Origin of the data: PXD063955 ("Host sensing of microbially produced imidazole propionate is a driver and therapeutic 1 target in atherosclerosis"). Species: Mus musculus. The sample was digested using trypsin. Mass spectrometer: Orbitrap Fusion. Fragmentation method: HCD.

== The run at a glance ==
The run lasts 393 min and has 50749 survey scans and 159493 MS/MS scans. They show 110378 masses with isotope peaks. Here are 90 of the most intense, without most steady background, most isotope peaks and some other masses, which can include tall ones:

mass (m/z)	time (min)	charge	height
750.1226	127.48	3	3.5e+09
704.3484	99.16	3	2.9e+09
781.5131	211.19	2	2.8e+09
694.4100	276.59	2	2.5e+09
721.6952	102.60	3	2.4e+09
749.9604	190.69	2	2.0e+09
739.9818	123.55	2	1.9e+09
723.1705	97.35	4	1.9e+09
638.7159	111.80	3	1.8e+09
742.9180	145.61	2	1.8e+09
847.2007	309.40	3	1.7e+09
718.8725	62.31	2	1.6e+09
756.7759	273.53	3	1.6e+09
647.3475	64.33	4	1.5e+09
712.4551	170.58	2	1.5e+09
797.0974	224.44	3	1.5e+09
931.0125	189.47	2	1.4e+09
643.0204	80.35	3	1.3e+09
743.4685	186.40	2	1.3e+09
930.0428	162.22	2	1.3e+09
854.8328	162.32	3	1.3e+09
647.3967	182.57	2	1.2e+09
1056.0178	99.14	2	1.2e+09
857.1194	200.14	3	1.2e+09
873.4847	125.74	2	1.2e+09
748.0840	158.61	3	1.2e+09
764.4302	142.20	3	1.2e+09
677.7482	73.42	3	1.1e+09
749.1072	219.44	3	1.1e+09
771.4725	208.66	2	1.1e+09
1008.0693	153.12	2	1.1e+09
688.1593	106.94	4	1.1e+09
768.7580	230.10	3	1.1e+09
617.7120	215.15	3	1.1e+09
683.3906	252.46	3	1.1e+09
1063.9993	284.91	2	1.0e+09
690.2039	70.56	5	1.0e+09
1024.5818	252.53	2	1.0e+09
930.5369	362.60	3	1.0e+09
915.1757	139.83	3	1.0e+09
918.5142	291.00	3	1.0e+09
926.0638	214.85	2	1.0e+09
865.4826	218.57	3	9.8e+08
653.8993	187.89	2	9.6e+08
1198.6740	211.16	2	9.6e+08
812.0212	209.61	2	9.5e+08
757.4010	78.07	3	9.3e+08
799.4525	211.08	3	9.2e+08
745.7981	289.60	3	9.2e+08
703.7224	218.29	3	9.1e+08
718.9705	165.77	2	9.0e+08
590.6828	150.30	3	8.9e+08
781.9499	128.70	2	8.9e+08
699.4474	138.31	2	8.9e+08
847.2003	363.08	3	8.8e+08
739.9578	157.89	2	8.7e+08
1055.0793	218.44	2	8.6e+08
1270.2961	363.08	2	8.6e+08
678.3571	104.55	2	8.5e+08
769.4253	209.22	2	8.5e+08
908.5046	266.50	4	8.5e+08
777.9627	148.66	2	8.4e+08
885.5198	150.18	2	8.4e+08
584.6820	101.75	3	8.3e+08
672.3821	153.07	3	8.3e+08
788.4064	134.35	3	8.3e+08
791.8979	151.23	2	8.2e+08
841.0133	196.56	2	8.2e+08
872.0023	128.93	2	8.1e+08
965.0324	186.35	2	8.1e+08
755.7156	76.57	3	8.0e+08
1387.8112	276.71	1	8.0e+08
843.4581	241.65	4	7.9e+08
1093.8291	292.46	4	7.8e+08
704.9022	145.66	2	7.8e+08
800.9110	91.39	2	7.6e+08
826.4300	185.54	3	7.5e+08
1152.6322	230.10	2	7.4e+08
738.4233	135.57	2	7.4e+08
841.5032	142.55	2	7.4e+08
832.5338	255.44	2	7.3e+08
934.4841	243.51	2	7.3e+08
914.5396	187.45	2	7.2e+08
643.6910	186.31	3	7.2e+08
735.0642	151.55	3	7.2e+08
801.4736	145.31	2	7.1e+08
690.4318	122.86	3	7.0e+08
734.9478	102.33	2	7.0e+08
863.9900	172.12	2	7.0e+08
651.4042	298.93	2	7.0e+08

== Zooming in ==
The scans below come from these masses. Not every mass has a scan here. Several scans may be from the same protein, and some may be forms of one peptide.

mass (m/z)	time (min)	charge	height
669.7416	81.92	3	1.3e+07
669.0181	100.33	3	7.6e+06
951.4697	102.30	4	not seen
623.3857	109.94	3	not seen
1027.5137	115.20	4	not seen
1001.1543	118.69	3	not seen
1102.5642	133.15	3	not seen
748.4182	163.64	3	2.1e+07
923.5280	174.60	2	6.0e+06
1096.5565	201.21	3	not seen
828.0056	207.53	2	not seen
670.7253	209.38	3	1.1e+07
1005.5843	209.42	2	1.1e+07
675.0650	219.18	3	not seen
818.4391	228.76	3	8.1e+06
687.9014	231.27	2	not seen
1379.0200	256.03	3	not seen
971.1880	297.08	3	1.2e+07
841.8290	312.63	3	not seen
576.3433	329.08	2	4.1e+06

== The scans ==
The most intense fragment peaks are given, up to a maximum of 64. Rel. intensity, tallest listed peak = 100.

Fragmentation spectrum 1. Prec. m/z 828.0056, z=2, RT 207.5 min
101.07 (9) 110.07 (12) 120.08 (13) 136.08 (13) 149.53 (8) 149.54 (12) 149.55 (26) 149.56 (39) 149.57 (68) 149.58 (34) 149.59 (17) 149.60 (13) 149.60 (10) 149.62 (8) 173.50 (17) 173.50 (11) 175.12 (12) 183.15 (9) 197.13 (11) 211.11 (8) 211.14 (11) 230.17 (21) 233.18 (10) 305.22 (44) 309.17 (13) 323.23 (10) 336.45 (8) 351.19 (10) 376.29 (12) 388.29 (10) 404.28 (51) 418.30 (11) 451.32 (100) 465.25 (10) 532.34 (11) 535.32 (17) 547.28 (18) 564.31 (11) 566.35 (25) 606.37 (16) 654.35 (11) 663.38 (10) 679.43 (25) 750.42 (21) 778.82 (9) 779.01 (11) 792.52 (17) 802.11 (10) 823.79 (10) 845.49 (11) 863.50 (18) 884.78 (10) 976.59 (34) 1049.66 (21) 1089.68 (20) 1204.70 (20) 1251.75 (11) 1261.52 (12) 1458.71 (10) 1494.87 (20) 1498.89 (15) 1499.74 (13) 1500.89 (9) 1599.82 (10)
Peptide: (+304.21)-VMAGSLLLDK(+304.21) (prob. 99%)
Fragment matches: 305.22: whole tag, 376.29: a1, 404.28: b1, 451.32: y1, 535.32: b2, 566.35: y2, 606.37: b3, 663.38: b4, 679.43: y3, 750.42: b5, 792.52: y4, 845.49: b6-H2O, 863.50: b6, 976.59: b7, 1049.66: y7, 1089.68: b8, 1204.70: b9, 1251.75: y9

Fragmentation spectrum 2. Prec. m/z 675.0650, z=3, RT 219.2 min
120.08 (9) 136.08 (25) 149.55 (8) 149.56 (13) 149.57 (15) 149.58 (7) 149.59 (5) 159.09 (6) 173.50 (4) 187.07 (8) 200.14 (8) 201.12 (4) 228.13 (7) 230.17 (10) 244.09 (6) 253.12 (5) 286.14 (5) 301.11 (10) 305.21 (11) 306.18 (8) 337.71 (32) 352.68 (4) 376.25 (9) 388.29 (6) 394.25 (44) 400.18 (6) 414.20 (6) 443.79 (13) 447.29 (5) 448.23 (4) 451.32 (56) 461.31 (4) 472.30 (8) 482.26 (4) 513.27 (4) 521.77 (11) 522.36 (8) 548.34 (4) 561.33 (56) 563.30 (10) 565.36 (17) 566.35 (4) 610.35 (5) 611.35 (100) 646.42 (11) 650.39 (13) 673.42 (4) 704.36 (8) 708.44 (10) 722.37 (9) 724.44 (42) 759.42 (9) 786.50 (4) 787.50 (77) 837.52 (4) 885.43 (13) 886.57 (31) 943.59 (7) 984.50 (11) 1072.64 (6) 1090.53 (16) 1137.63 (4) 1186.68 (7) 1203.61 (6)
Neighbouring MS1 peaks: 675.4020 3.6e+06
Peptide: (+304.21)-AANILVGENLIC(+57.02)K(+304.21) (prob. 99%)
Fragment matches: 187.07: int(GE), 200.14: int(NI-CO), 228.13: int(NI), 244.09: int(EN), 286.14: int(VGE), 301.11: int(GEN), 305.21: whole tag, 306.18: y2²⁺, 376.25: b1, 400.18: int(VGEN), 414.20: int(GENL), 447.29: b2, 451.32: y1, 561.33: b3, 611.35: y2, 724.44: y3, 787.50: b5, 837.52: y4, 886.57: b6, 943.59: b7, 1072.64: b8, 1137.63: y7, 1186.68: b9

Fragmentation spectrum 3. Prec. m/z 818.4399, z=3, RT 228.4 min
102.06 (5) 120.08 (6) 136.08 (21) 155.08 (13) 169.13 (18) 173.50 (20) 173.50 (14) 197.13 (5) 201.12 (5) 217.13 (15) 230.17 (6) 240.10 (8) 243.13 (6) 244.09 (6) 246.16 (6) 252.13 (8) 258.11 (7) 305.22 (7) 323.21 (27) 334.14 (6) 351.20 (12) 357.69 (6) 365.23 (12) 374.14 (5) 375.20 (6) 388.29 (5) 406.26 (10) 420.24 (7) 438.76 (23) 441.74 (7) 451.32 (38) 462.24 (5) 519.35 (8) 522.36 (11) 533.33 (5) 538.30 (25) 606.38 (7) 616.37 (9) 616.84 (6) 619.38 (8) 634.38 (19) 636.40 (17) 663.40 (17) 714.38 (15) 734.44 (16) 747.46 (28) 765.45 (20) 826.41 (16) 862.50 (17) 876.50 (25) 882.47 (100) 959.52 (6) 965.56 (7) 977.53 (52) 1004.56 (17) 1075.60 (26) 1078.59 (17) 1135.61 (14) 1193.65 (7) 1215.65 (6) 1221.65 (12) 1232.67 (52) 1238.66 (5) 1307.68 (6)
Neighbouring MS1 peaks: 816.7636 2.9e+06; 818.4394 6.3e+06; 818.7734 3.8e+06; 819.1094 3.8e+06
Peptide: (+304.21)-TLSGAQDPFPGPVPAPLEEAR (prob. 99%)
Fragment matches: 102.06: Imm-E, 120.08: Imm-F, 155.08: int(PG), 169.13: int(PV-CO), 197.13: int(PV), 201.12: int(LS), 243.13: int(LE), 244.09: int(QD), 246.16: y2, 252.13: int(PGP), 305.22: whole tag, 351.20: int(PGPV), 357.69: y6²⁺, 375.20: y3, 406.26: b1, 441.74: y8²⁺, 519.35: b2, 606.38: b3, 616.84: y12²⁺, 663.40: b4, 714.38: y6, 734.44: b5, 862.50: b6, 882.47: y8, 959.52: b7-H2O, 977.53: b7, 1078.59: y10, 1135.61: y11, 1193.65: a9, 1221.65: b9, 1232.67: y12
Further peaks fit a co-eluting peptide: (+304.21)-DLTLEQAYSYTVENAK(+304.21), 3+, precursor 818.44. Ions: 451.32: y1, 522.36: y2, 533.33: b2, 634.38: b3, 636.40: y3, 747.46: b4, 765.45: y4, 876.50: b5, 965.56: y6, 1004.56: b6, 1075.60: b7, 1215.65: y8, 1238.66: b8

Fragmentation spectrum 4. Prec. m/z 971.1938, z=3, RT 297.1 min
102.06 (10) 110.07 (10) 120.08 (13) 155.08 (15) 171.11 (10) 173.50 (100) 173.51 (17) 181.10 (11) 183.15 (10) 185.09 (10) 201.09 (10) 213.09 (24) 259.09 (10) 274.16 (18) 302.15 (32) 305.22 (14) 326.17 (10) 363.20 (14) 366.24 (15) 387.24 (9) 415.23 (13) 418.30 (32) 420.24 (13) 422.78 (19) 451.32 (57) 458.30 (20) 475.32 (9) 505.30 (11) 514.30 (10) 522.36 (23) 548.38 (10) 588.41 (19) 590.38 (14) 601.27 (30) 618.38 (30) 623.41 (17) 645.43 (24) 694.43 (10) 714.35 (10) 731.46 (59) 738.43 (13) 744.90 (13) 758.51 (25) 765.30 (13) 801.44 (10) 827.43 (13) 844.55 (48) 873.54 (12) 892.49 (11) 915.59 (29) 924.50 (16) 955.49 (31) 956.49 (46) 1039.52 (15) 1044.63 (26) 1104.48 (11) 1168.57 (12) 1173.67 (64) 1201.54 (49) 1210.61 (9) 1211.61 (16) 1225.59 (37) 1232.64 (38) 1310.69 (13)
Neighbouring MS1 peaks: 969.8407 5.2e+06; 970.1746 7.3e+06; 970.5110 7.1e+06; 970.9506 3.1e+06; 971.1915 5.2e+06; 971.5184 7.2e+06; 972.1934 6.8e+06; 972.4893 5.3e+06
Peptide: (+304.21)-AELLLAEEPGFLVGEDGEDTAK(+304.21) (prob. 90%)
Fragment matches: 102.06: Imm-E, 120.08: Imm-F, 302.15: int(PGF), 305.22: whole tag, 415.23: int(PGFL), 451.32: y1, 505.30: b2, 514.30: int(PGFLV), 522.36: y2, 590.38: a3, 618.38: b3, 623.41: y3, 731.46: b4, 738.43: y4, 844.55: b5, 915.59: b6, 924.50: y6, 1039.52: y7, 1044.63: b7, 1168.57: y8, 1173.67: b8, 1225.59: y9

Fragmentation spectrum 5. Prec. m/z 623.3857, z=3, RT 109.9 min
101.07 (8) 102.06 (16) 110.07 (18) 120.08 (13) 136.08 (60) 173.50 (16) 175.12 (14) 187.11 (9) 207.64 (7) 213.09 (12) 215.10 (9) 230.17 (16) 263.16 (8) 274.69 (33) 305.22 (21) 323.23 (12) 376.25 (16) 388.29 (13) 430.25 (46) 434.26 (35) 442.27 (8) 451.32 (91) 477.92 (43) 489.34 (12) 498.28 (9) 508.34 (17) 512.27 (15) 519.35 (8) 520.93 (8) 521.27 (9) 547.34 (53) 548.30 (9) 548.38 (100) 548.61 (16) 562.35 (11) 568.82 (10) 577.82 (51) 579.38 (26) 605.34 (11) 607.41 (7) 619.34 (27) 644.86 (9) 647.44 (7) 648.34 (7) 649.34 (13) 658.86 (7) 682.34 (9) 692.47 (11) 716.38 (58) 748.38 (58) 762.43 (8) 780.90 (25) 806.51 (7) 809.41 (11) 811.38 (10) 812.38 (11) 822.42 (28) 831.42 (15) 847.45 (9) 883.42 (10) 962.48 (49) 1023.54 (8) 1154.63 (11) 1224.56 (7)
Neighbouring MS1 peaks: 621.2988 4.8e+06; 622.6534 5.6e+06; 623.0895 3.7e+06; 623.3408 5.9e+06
Peptide: not identified

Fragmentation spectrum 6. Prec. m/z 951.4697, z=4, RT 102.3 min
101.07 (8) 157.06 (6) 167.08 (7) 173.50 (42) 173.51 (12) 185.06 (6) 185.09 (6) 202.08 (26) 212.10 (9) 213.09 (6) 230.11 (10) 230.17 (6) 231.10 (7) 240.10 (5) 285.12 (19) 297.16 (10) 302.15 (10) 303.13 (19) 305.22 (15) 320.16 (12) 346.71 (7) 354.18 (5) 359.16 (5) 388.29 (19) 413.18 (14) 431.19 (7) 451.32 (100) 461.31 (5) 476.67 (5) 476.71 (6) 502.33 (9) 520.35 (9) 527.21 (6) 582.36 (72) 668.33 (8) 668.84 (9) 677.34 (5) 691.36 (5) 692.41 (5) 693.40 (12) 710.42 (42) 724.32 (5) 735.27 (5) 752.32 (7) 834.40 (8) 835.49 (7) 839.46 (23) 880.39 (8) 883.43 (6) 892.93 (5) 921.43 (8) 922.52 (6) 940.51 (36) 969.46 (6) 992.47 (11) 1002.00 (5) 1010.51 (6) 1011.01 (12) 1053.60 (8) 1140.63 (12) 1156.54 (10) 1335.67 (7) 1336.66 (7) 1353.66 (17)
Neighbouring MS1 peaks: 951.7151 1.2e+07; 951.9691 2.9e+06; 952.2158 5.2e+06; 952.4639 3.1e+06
Peptide: SNTQPSSC(+57.02)SSEVSK(+304.21)PDGAGEGPAQSLTEQMK(+304.21) (prob. 90%)
Fragment matches: 101.07: Imm-Q, 167.08: int(PS-H2O), 185.06: b2-NH3, 185.09: int(PS), 202.08: b2, 212.10: int(TQ-H2O), 213.09: int(PD), 230.11: int(TQ), 231.10: int(TE), 285.12: b3-H2O, 297.16: int(PAQ), 303.13: b3, 305.22: whole tag, 354.18: int(GPAQ), 359.16: int(TEQ), 413.18: b4-H2O, 431.19: b4, 451.32: y1, 502.33: int(SK(+304.21)-H2O), 520.35: int(SK(+304.21)), 527.21: int(PDGAGE), 582.36: y2, 693.40: y3-NH3, 710.42: y3, 839.46: y4, 883.43: b14-H2O²⁺, 940.51: y5, 1010.51: y17²⁺, 1011.01: y17²⁺ isotope, 1053.60: y6, 1140.63: y7

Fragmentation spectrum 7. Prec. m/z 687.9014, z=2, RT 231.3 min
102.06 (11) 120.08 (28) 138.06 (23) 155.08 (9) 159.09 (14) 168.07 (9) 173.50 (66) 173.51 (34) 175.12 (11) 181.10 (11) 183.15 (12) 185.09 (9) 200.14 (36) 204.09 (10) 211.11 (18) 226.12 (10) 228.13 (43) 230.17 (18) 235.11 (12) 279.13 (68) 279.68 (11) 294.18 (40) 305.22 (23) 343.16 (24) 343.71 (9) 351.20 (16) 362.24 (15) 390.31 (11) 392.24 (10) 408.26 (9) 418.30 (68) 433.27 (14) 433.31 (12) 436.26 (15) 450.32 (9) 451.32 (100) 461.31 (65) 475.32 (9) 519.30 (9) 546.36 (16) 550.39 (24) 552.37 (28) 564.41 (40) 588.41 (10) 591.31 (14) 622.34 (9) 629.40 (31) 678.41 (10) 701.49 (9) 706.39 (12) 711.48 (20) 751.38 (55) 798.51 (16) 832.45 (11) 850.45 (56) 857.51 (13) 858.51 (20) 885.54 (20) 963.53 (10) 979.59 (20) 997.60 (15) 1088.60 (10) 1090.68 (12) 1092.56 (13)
Peptide: no reliable match

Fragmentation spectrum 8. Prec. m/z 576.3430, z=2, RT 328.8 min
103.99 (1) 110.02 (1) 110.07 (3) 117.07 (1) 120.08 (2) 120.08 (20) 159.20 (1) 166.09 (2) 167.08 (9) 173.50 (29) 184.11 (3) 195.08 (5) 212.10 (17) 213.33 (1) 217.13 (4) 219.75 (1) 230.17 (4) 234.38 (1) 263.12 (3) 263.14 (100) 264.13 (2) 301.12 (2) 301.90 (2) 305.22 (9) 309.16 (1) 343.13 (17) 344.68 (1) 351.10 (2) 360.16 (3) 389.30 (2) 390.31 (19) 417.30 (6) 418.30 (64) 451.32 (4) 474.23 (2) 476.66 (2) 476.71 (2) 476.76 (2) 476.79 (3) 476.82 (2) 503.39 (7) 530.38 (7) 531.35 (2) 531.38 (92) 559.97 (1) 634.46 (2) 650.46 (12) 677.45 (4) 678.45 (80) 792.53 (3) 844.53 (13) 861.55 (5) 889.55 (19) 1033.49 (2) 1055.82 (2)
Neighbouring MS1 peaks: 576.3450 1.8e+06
Peptide: (+304.21)-LIFPNPF (prob. 85%)
Fragment matches: 120.08: Imm-F, 166.09: y1, 184.11: int(PN-CO), 212.10: int(PN), 263.14: y2, 305.22: whole tag, 309.16: int(PNP), 360.16: y3-NH3, 390.31: a1, 418.30: b1, 474.23: y4, 503.39: a2, 531.38: b2, 650.46: a3, 678.45: b3, 861.55: a5, 889.55: b5

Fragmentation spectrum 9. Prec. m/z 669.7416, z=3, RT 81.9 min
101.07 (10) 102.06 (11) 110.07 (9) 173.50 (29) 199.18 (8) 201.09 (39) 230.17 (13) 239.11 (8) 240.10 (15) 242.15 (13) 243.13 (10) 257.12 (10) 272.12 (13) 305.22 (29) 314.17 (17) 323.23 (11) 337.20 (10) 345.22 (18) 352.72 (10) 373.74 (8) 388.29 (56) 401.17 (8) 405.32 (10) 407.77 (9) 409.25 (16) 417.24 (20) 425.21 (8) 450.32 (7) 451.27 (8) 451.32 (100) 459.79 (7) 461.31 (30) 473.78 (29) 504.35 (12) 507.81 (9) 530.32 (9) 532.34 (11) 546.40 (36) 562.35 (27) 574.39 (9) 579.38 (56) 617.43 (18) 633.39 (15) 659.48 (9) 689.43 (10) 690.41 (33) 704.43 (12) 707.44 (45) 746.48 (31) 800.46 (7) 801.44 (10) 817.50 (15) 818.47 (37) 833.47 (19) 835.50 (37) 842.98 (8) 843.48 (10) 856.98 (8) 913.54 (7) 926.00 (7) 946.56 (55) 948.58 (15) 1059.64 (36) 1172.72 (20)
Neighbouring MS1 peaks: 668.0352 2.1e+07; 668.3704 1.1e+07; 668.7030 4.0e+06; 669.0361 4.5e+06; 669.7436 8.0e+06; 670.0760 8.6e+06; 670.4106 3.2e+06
Peptide: (+304.21)-RAIWDLLQQQK(+304.21) (prob. 90%)
Fragment matches: 101.07: Imm-Q, 242.15: int(LQ), 257.12: int(QQ), 305.22: whole tag, 323.23: b3²⁺, 451.32: y1, 473.78: b5²⁺, 504.35: a2, 530.32: b6²⁺, 532.34: b2, 562.35: y2-NH3, 579.38: y2, 617.43: a3, 690.41: y3-NH3, 707.44: y3, 818.47: y4-NH3, 835.50: y4, 946.56: b5, 948.58: y5, 1059.64: b6, 1172.72: b7

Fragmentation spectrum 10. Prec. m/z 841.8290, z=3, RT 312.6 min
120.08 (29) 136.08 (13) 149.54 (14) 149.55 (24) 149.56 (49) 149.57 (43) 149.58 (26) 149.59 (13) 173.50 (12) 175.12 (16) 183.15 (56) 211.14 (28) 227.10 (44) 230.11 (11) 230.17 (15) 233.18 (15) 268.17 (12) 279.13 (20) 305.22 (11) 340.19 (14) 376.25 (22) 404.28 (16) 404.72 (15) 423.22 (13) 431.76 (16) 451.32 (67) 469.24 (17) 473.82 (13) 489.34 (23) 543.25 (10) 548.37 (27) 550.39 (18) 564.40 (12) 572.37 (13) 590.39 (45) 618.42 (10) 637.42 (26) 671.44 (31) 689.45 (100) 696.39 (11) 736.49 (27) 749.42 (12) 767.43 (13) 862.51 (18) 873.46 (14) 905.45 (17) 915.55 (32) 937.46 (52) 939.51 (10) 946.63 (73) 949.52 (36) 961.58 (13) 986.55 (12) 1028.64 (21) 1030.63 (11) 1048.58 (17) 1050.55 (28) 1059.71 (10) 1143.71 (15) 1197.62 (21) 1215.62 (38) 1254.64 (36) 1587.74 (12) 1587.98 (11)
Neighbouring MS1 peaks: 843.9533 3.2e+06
Peptide: (+304.21)-VM(+15.99)QEEIFGPILPIVSVK(+304.21) (prob. 99%)
Fragment matches: 120.08: Imm-F, 268.17: int(GPI), 305.22: whole tag, 404.28: b1, 451.32: y1, 473.82: y6²⁺, 550.39: y2, 637.42: y3, 736.49: y4, 873.46: b5-CH4SO, 937.46: b5, 946.63: y6, 986.55: b6-CH4SO, 1050.55: b6, 1059.71: y7, 1197.62: b7, 1254.64: b8

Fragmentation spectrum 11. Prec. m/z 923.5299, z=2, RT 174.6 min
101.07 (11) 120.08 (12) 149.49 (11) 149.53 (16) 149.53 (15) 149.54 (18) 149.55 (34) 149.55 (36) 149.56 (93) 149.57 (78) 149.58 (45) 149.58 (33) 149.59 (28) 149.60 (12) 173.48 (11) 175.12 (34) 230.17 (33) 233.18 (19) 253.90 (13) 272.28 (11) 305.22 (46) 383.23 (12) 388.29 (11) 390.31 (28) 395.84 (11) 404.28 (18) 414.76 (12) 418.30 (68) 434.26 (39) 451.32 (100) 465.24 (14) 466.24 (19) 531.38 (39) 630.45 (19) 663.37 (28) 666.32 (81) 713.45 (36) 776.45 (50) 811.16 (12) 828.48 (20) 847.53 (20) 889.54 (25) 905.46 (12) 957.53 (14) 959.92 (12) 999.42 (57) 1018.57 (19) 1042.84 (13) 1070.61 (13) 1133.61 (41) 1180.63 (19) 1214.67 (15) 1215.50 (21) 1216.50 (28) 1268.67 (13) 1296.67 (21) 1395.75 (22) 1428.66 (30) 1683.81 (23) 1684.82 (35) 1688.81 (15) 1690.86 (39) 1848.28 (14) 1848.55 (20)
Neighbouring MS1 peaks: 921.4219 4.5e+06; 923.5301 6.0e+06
Peptide: (+304.21)-ETQLLEDYVK(+304.21) (prob. 99%)
Fragment matches: 101.07: Imm-Q, 305.22: whole tag, 434.26: b1, 451.32: y1, 663.37: b3, 713.45: y3, 776.45: b4, 828.48: y4, 889.54: b5, 957.53: y5, 1070.61: y6, 1133.61: b7, 1296.67: b8, 1395.75: b9

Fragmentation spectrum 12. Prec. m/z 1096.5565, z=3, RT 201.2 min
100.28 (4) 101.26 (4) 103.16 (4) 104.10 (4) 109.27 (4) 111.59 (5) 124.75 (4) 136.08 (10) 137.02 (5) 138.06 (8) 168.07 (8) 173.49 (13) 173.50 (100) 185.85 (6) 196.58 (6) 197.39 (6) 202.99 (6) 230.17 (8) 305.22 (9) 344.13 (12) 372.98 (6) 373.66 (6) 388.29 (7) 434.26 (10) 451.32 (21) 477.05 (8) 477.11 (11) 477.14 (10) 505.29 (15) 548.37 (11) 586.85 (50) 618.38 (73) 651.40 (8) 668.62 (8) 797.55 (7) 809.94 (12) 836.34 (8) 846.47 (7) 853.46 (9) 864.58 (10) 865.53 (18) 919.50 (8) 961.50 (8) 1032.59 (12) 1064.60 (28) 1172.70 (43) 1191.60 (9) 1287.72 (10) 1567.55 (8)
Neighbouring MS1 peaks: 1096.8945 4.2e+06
Peptide: (+304.21)-EALPMDTEVYESPYADPEEIRPK(+304.21) (prob. 99%)
Fragment matches: 136.08: Imm-Y, 305.22: whole tag, 344.13: int(PMD), 434.26: b1, 451.32: y1, 505.29: b2, 548.37: y2, 586.85: y7²⁺, 618.38: b3, 809.94: y11²⁺, 846.47: b5, 853.46: y12²⁺, 961.50: b6, 1172.70: y7, 1191.60: b8, 1287.72: y8

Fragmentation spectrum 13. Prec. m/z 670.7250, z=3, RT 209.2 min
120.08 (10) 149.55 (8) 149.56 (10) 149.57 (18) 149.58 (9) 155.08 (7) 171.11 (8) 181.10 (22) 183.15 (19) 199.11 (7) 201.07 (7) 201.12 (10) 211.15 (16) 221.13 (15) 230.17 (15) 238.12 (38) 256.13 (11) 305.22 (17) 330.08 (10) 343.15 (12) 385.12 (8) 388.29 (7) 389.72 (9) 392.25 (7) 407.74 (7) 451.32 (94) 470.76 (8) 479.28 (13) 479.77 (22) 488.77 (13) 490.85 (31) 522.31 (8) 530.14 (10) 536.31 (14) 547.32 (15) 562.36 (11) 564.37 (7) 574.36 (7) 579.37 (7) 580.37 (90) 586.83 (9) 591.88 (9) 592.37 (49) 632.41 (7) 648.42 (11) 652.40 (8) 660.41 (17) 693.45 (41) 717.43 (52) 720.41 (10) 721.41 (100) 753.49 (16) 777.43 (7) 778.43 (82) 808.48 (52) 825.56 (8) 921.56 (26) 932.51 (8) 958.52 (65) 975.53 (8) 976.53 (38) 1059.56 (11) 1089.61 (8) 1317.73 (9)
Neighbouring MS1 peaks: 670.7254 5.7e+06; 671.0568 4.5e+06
Peptide: (+304.21)-SSLEGPTILDIEK(+304.21) (prob. 99%)
Fragment matches: 155.08: int(GP), 171.11: int(PT-CO), 181.10: int(PT-H2O), 199.11: int(PT), 201.12: int(SL), 238.12: int(GPT-H2O), 256.13: int(GPT), 305.22: whole tag, 392.25: b1, 451.32: y1, 479.28: b2, 562.36: y2-H2O, 564.37: a3, 574.36: b3-H2O, 580.37: y2, 592.37: b3, 693.45: y3, 721.41: b4, 778.43: b5, 808.48: y4, 921.56: y5, 958.52: b7-H2O, 976.53: b7, 1089.61: b8, 1317.73: b10

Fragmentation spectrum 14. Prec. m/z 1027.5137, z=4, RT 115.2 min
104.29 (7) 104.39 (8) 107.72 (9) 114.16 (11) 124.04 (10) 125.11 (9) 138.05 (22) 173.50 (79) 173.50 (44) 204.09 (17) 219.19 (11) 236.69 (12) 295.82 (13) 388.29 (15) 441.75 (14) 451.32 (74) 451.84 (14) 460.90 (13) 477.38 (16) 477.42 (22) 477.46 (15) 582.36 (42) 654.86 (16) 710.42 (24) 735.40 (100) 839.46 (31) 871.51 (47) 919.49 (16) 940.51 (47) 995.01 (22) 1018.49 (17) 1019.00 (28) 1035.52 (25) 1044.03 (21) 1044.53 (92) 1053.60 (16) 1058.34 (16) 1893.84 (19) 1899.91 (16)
Relative to scan 6, the neutral mass is about 304.18 Da heavier. Shared peaks include that scan's y1, y2, y3, y4, y5 and y6.
Peptide: (+304.21)-SNTQPSSC(+57.02)SSEVSK(+304.21)PDGAGEGPAQSLTEQMK(+304.21) (prob. 90%)
Fragment matches: 451.32: y1, 582.36: y2, 710.42: y3, 735.40: b4, 839.46: y4, 919.49: b6, 940.51: y5, 1035.52: b14-H2O²⁺, 1044.53: b14²⁺, 1053.60: y6

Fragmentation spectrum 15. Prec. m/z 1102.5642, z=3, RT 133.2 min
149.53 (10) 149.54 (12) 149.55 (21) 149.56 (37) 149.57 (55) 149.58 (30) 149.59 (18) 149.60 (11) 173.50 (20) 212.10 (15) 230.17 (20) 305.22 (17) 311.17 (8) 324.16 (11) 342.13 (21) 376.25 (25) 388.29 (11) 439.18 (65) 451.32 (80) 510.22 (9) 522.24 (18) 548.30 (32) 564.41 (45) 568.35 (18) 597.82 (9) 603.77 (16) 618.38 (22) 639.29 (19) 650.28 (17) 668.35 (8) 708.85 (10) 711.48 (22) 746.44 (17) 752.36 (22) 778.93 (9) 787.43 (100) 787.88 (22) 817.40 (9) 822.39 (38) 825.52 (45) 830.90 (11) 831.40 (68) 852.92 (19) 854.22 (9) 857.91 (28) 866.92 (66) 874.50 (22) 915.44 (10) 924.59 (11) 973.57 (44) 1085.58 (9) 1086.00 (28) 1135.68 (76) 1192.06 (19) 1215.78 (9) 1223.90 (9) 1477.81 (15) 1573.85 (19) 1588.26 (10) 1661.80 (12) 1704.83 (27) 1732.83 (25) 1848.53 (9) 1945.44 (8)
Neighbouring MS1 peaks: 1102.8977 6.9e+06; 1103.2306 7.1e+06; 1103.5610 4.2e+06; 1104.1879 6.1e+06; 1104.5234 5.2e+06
Peptide: (+304.21)-AGDGRPC(+57.02)PTAESASAPPEDPNVNFLK(+304.21) (prob. 99%)
Fragment matches: 212.10: int(PN), 305.22: whole tag, 311.17: int(PNV), 324.16: int(PPE), 342.13: int(PED), 376.25: b1, 439.18: int(PPED), 451.32: y1, 548.30: b3, 564.41: y2, 568.35: y7²⁺, 650.28: int(PPEDPN), 708.85: b11²⁺, 711.48: y3, 752.36: b12²⁺, 787.43: y11²⁺, 822.39: b14-H2O²⁺, 825.52: y4, 831.40: b14²⁺, 857.91: b15-H2O²⁺, 866.92: b15²⁺, 915.44: b16²⁺, 924.59: y5, 1086.00: b19²⁺, 1135.68: y7, 1573.85: y11, 1661.80: b14, 1704.83: a15, 1732.83: b15

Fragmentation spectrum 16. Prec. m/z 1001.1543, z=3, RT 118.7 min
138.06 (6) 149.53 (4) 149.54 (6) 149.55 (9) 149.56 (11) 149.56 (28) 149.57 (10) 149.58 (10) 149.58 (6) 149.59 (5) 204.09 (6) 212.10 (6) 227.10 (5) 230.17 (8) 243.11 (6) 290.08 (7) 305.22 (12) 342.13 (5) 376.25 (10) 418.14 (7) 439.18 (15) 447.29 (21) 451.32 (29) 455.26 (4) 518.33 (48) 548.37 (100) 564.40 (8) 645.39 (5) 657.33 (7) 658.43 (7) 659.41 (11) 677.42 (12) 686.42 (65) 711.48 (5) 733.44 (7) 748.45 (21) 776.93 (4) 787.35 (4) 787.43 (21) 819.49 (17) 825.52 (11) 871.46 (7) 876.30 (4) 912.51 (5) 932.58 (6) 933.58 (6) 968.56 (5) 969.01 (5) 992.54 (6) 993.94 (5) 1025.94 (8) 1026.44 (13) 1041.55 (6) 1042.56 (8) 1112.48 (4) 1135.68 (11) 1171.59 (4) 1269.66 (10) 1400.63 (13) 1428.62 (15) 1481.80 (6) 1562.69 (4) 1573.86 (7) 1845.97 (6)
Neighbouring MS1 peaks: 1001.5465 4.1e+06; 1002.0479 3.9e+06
Against scan 15, this peptide measures about 304.23 Da lighter. Recurring here: that scan's y1, y2, y3, y4, y7, y11 and y11²⁺. Moved by the same mass: scan 15's b15 to 1428.62.
Peptide: AGDGRPC(+57.02)PTAESASAPPEDPNVNFLK(+304.21) (prob. 90%)
Fragment matches: 305.22: whole tag, 451.32: y1, 564.40: y2, 711.48: y3, 787.43: y11²⁺, 825.52: y4, 1112.48: b11, 1135.68: y7, 1400.63: a15, 1428.62: b15, 1573.86: y11

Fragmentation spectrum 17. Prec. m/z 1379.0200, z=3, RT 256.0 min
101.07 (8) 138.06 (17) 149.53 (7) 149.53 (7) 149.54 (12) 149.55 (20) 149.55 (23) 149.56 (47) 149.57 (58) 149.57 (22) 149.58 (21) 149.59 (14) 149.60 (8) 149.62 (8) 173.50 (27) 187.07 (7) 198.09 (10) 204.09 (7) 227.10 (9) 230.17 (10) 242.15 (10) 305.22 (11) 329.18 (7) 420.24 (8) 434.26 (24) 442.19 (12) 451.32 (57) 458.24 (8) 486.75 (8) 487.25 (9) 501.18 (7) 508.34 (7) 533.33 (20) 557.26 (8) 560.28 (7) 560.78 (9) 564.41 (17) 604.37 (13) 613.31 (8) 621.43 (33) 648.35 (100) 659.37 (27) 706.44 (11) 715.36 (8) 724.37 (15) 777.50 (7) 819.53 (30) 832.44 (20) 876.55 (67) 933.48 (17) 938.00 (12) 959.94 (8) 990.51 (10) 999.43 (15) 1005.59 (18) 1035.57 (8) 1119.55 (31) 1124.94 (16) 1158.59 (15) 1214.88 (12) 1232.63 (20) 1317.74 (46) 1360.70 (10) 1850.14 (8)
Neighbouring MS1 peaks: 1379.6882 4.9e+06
Peptide: (+304.21)-EVDPSTGELQSLQMPESEGPSSLDPSQEGPTGLK(+304.21) (prob. 99%)
Fragment matches: 101.07: Imm-Q, 187.07: int(GE), 227.10: int(PE), 242.15: int(LQ), 305.22: whole tag, 329.18: int(LQS), 434.26: b1, 442.19: int(PSQE), 451.32: y1, 533.33: b2, 564.41: y2, 621.43: y3, 648.35: b3, 659.37: y10²⁺, 819.53: y5, 832.44: b5, 876.55: y6, 933.48: b6, 990.51: b7, 1005.59: y7, 1119.55: b8, 1158.59: y20²⁺, 1232.63: b9, 1317.74: y10, 1360.70: b10

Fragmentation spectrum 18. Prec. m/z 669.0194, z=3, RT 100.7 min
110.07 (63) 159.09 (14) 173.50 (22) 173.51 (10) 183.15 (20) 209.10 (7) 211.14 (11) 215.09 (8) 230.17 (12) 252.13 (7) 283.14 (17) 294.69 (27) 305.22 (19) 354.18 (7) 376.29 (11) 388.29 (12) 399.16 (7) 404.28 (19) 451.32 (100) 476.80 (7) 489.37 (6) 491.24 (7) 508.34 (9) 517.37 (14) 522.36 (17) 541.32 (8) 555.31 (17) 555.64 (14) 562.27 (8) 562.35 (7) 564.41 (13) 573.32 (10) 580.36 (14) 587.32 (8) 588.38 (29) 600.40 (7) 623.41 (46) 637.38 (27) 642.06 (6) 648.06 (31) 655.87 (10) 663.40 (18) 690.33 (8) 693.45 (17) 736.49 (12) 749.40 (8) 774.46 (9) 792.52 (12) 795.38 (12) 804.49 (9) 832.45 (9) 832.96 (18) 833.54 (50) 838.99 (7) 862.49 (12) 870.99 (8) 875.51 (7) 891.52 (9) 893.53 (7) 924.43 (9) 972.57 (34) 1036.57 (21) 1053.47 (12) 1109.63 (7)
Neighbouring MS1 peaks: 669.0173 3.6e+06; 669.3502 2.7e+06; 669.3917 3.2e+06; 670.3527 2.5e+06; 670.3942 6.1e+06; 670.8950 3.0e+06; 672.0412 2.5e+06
Peptide: none found

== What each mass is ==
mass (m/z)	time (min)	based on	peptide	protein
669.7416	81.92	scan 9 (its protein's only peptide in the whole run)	(+304.21)-RAIWDLLQQQK(+304.21)	Abca17 (or a close relative) (rests on one peptide)
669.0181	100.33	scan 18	no label	-
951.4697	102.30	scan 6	SNTQPSSC(+57.02)SSEVSK(+304.21)PDGAGEGPAQSLTEQMK(+304.21)	Sqstm1
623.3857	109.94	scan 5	no label	-
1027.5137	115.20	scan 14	(+304.21)-SNTQPSSC(+57.02)SSEVSK(+304.21)PDGAGEGPAQSLTEQMK(+304.21)	Sqstm1
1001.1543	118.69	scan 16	AGDGRPC(+57.02)PTAESASAPPEDPNVNFLK(+304.21)	Sqstm1
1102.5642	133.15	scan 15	(+304.21)-AGDGRPC(+57.02)PTAESASAPPEDPNVNFLK(+304.21)	Sqstm1
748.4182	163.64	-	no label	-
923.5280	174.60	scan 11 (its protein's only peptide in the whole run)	(+304.21)-ETQLLEDYVK(+304.21)	Man1b1 (rests on one peptide)
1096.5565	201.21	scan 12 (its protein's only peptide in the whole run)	(+304.21)-EALPMDTEVYESPYADPEEIRPK(+304.21)	Syk (rests on one peptide)
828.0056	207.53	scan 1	(+304.21)-VMAGSLLLDK(+304.21)	Cyfip1
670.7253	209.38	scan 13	(+304.21)-SSLEGPTILDIEK(+304.21)	Cyfip1
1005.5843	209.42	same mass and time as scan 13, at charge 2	(+304.21)-SSLEGPTILDIEK(+304.21)	Cyfip1
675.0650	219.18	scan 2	(+304.21)-AANILVGENLIC(+57.02)K(+304.21)	Yes1
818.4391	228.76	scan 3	(+304.21)-TLSGAQDPFPGPVPAPLEEAR	Wdr46
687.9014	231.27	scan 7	no label	-
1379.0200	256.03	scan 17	(+304.21)-EVDPSTGELQSLQMPESEGPSSLDPSQEGPTGLK(+304.21)	Sqstm1
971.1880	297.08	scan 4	(+304.21)-AELLLAEEPGFLVGEDGEDTAK(+304.21)	Wdr46
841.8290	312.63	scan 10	(+304.21)-VM(+15.99)QEEIFGPILPIVSVK(+304.21)	Aldh3a2
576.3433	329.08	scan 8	(+304.21)-LIFPNPF	Sqstm1 (or a close relative)

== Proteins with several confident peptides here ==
- Scans 1 and 13: 2 peptides of Cytoplasmic FMR1-interacting protein 1 (Cyfip1, Q7TMB8). These scans cover residues 582-594 and 716-725 of its 1253 residues.
- Scans 3 and 4: 2 peptides of WD repeat-containing protein 46 (Wdr46, Q9Z0H1). These scans cover residues 89-109 and 148-169 of its 622 residues.
- Scans 6, 8, 14, 15, 16 and 17: 4 peptides of Sequestosome-1 (Sqstm1, Q64337). These scans cover residues 166-172, 213-238, 284-314 and 347-380 of its 442 residues. 1 of the peptides could also come from a close relative.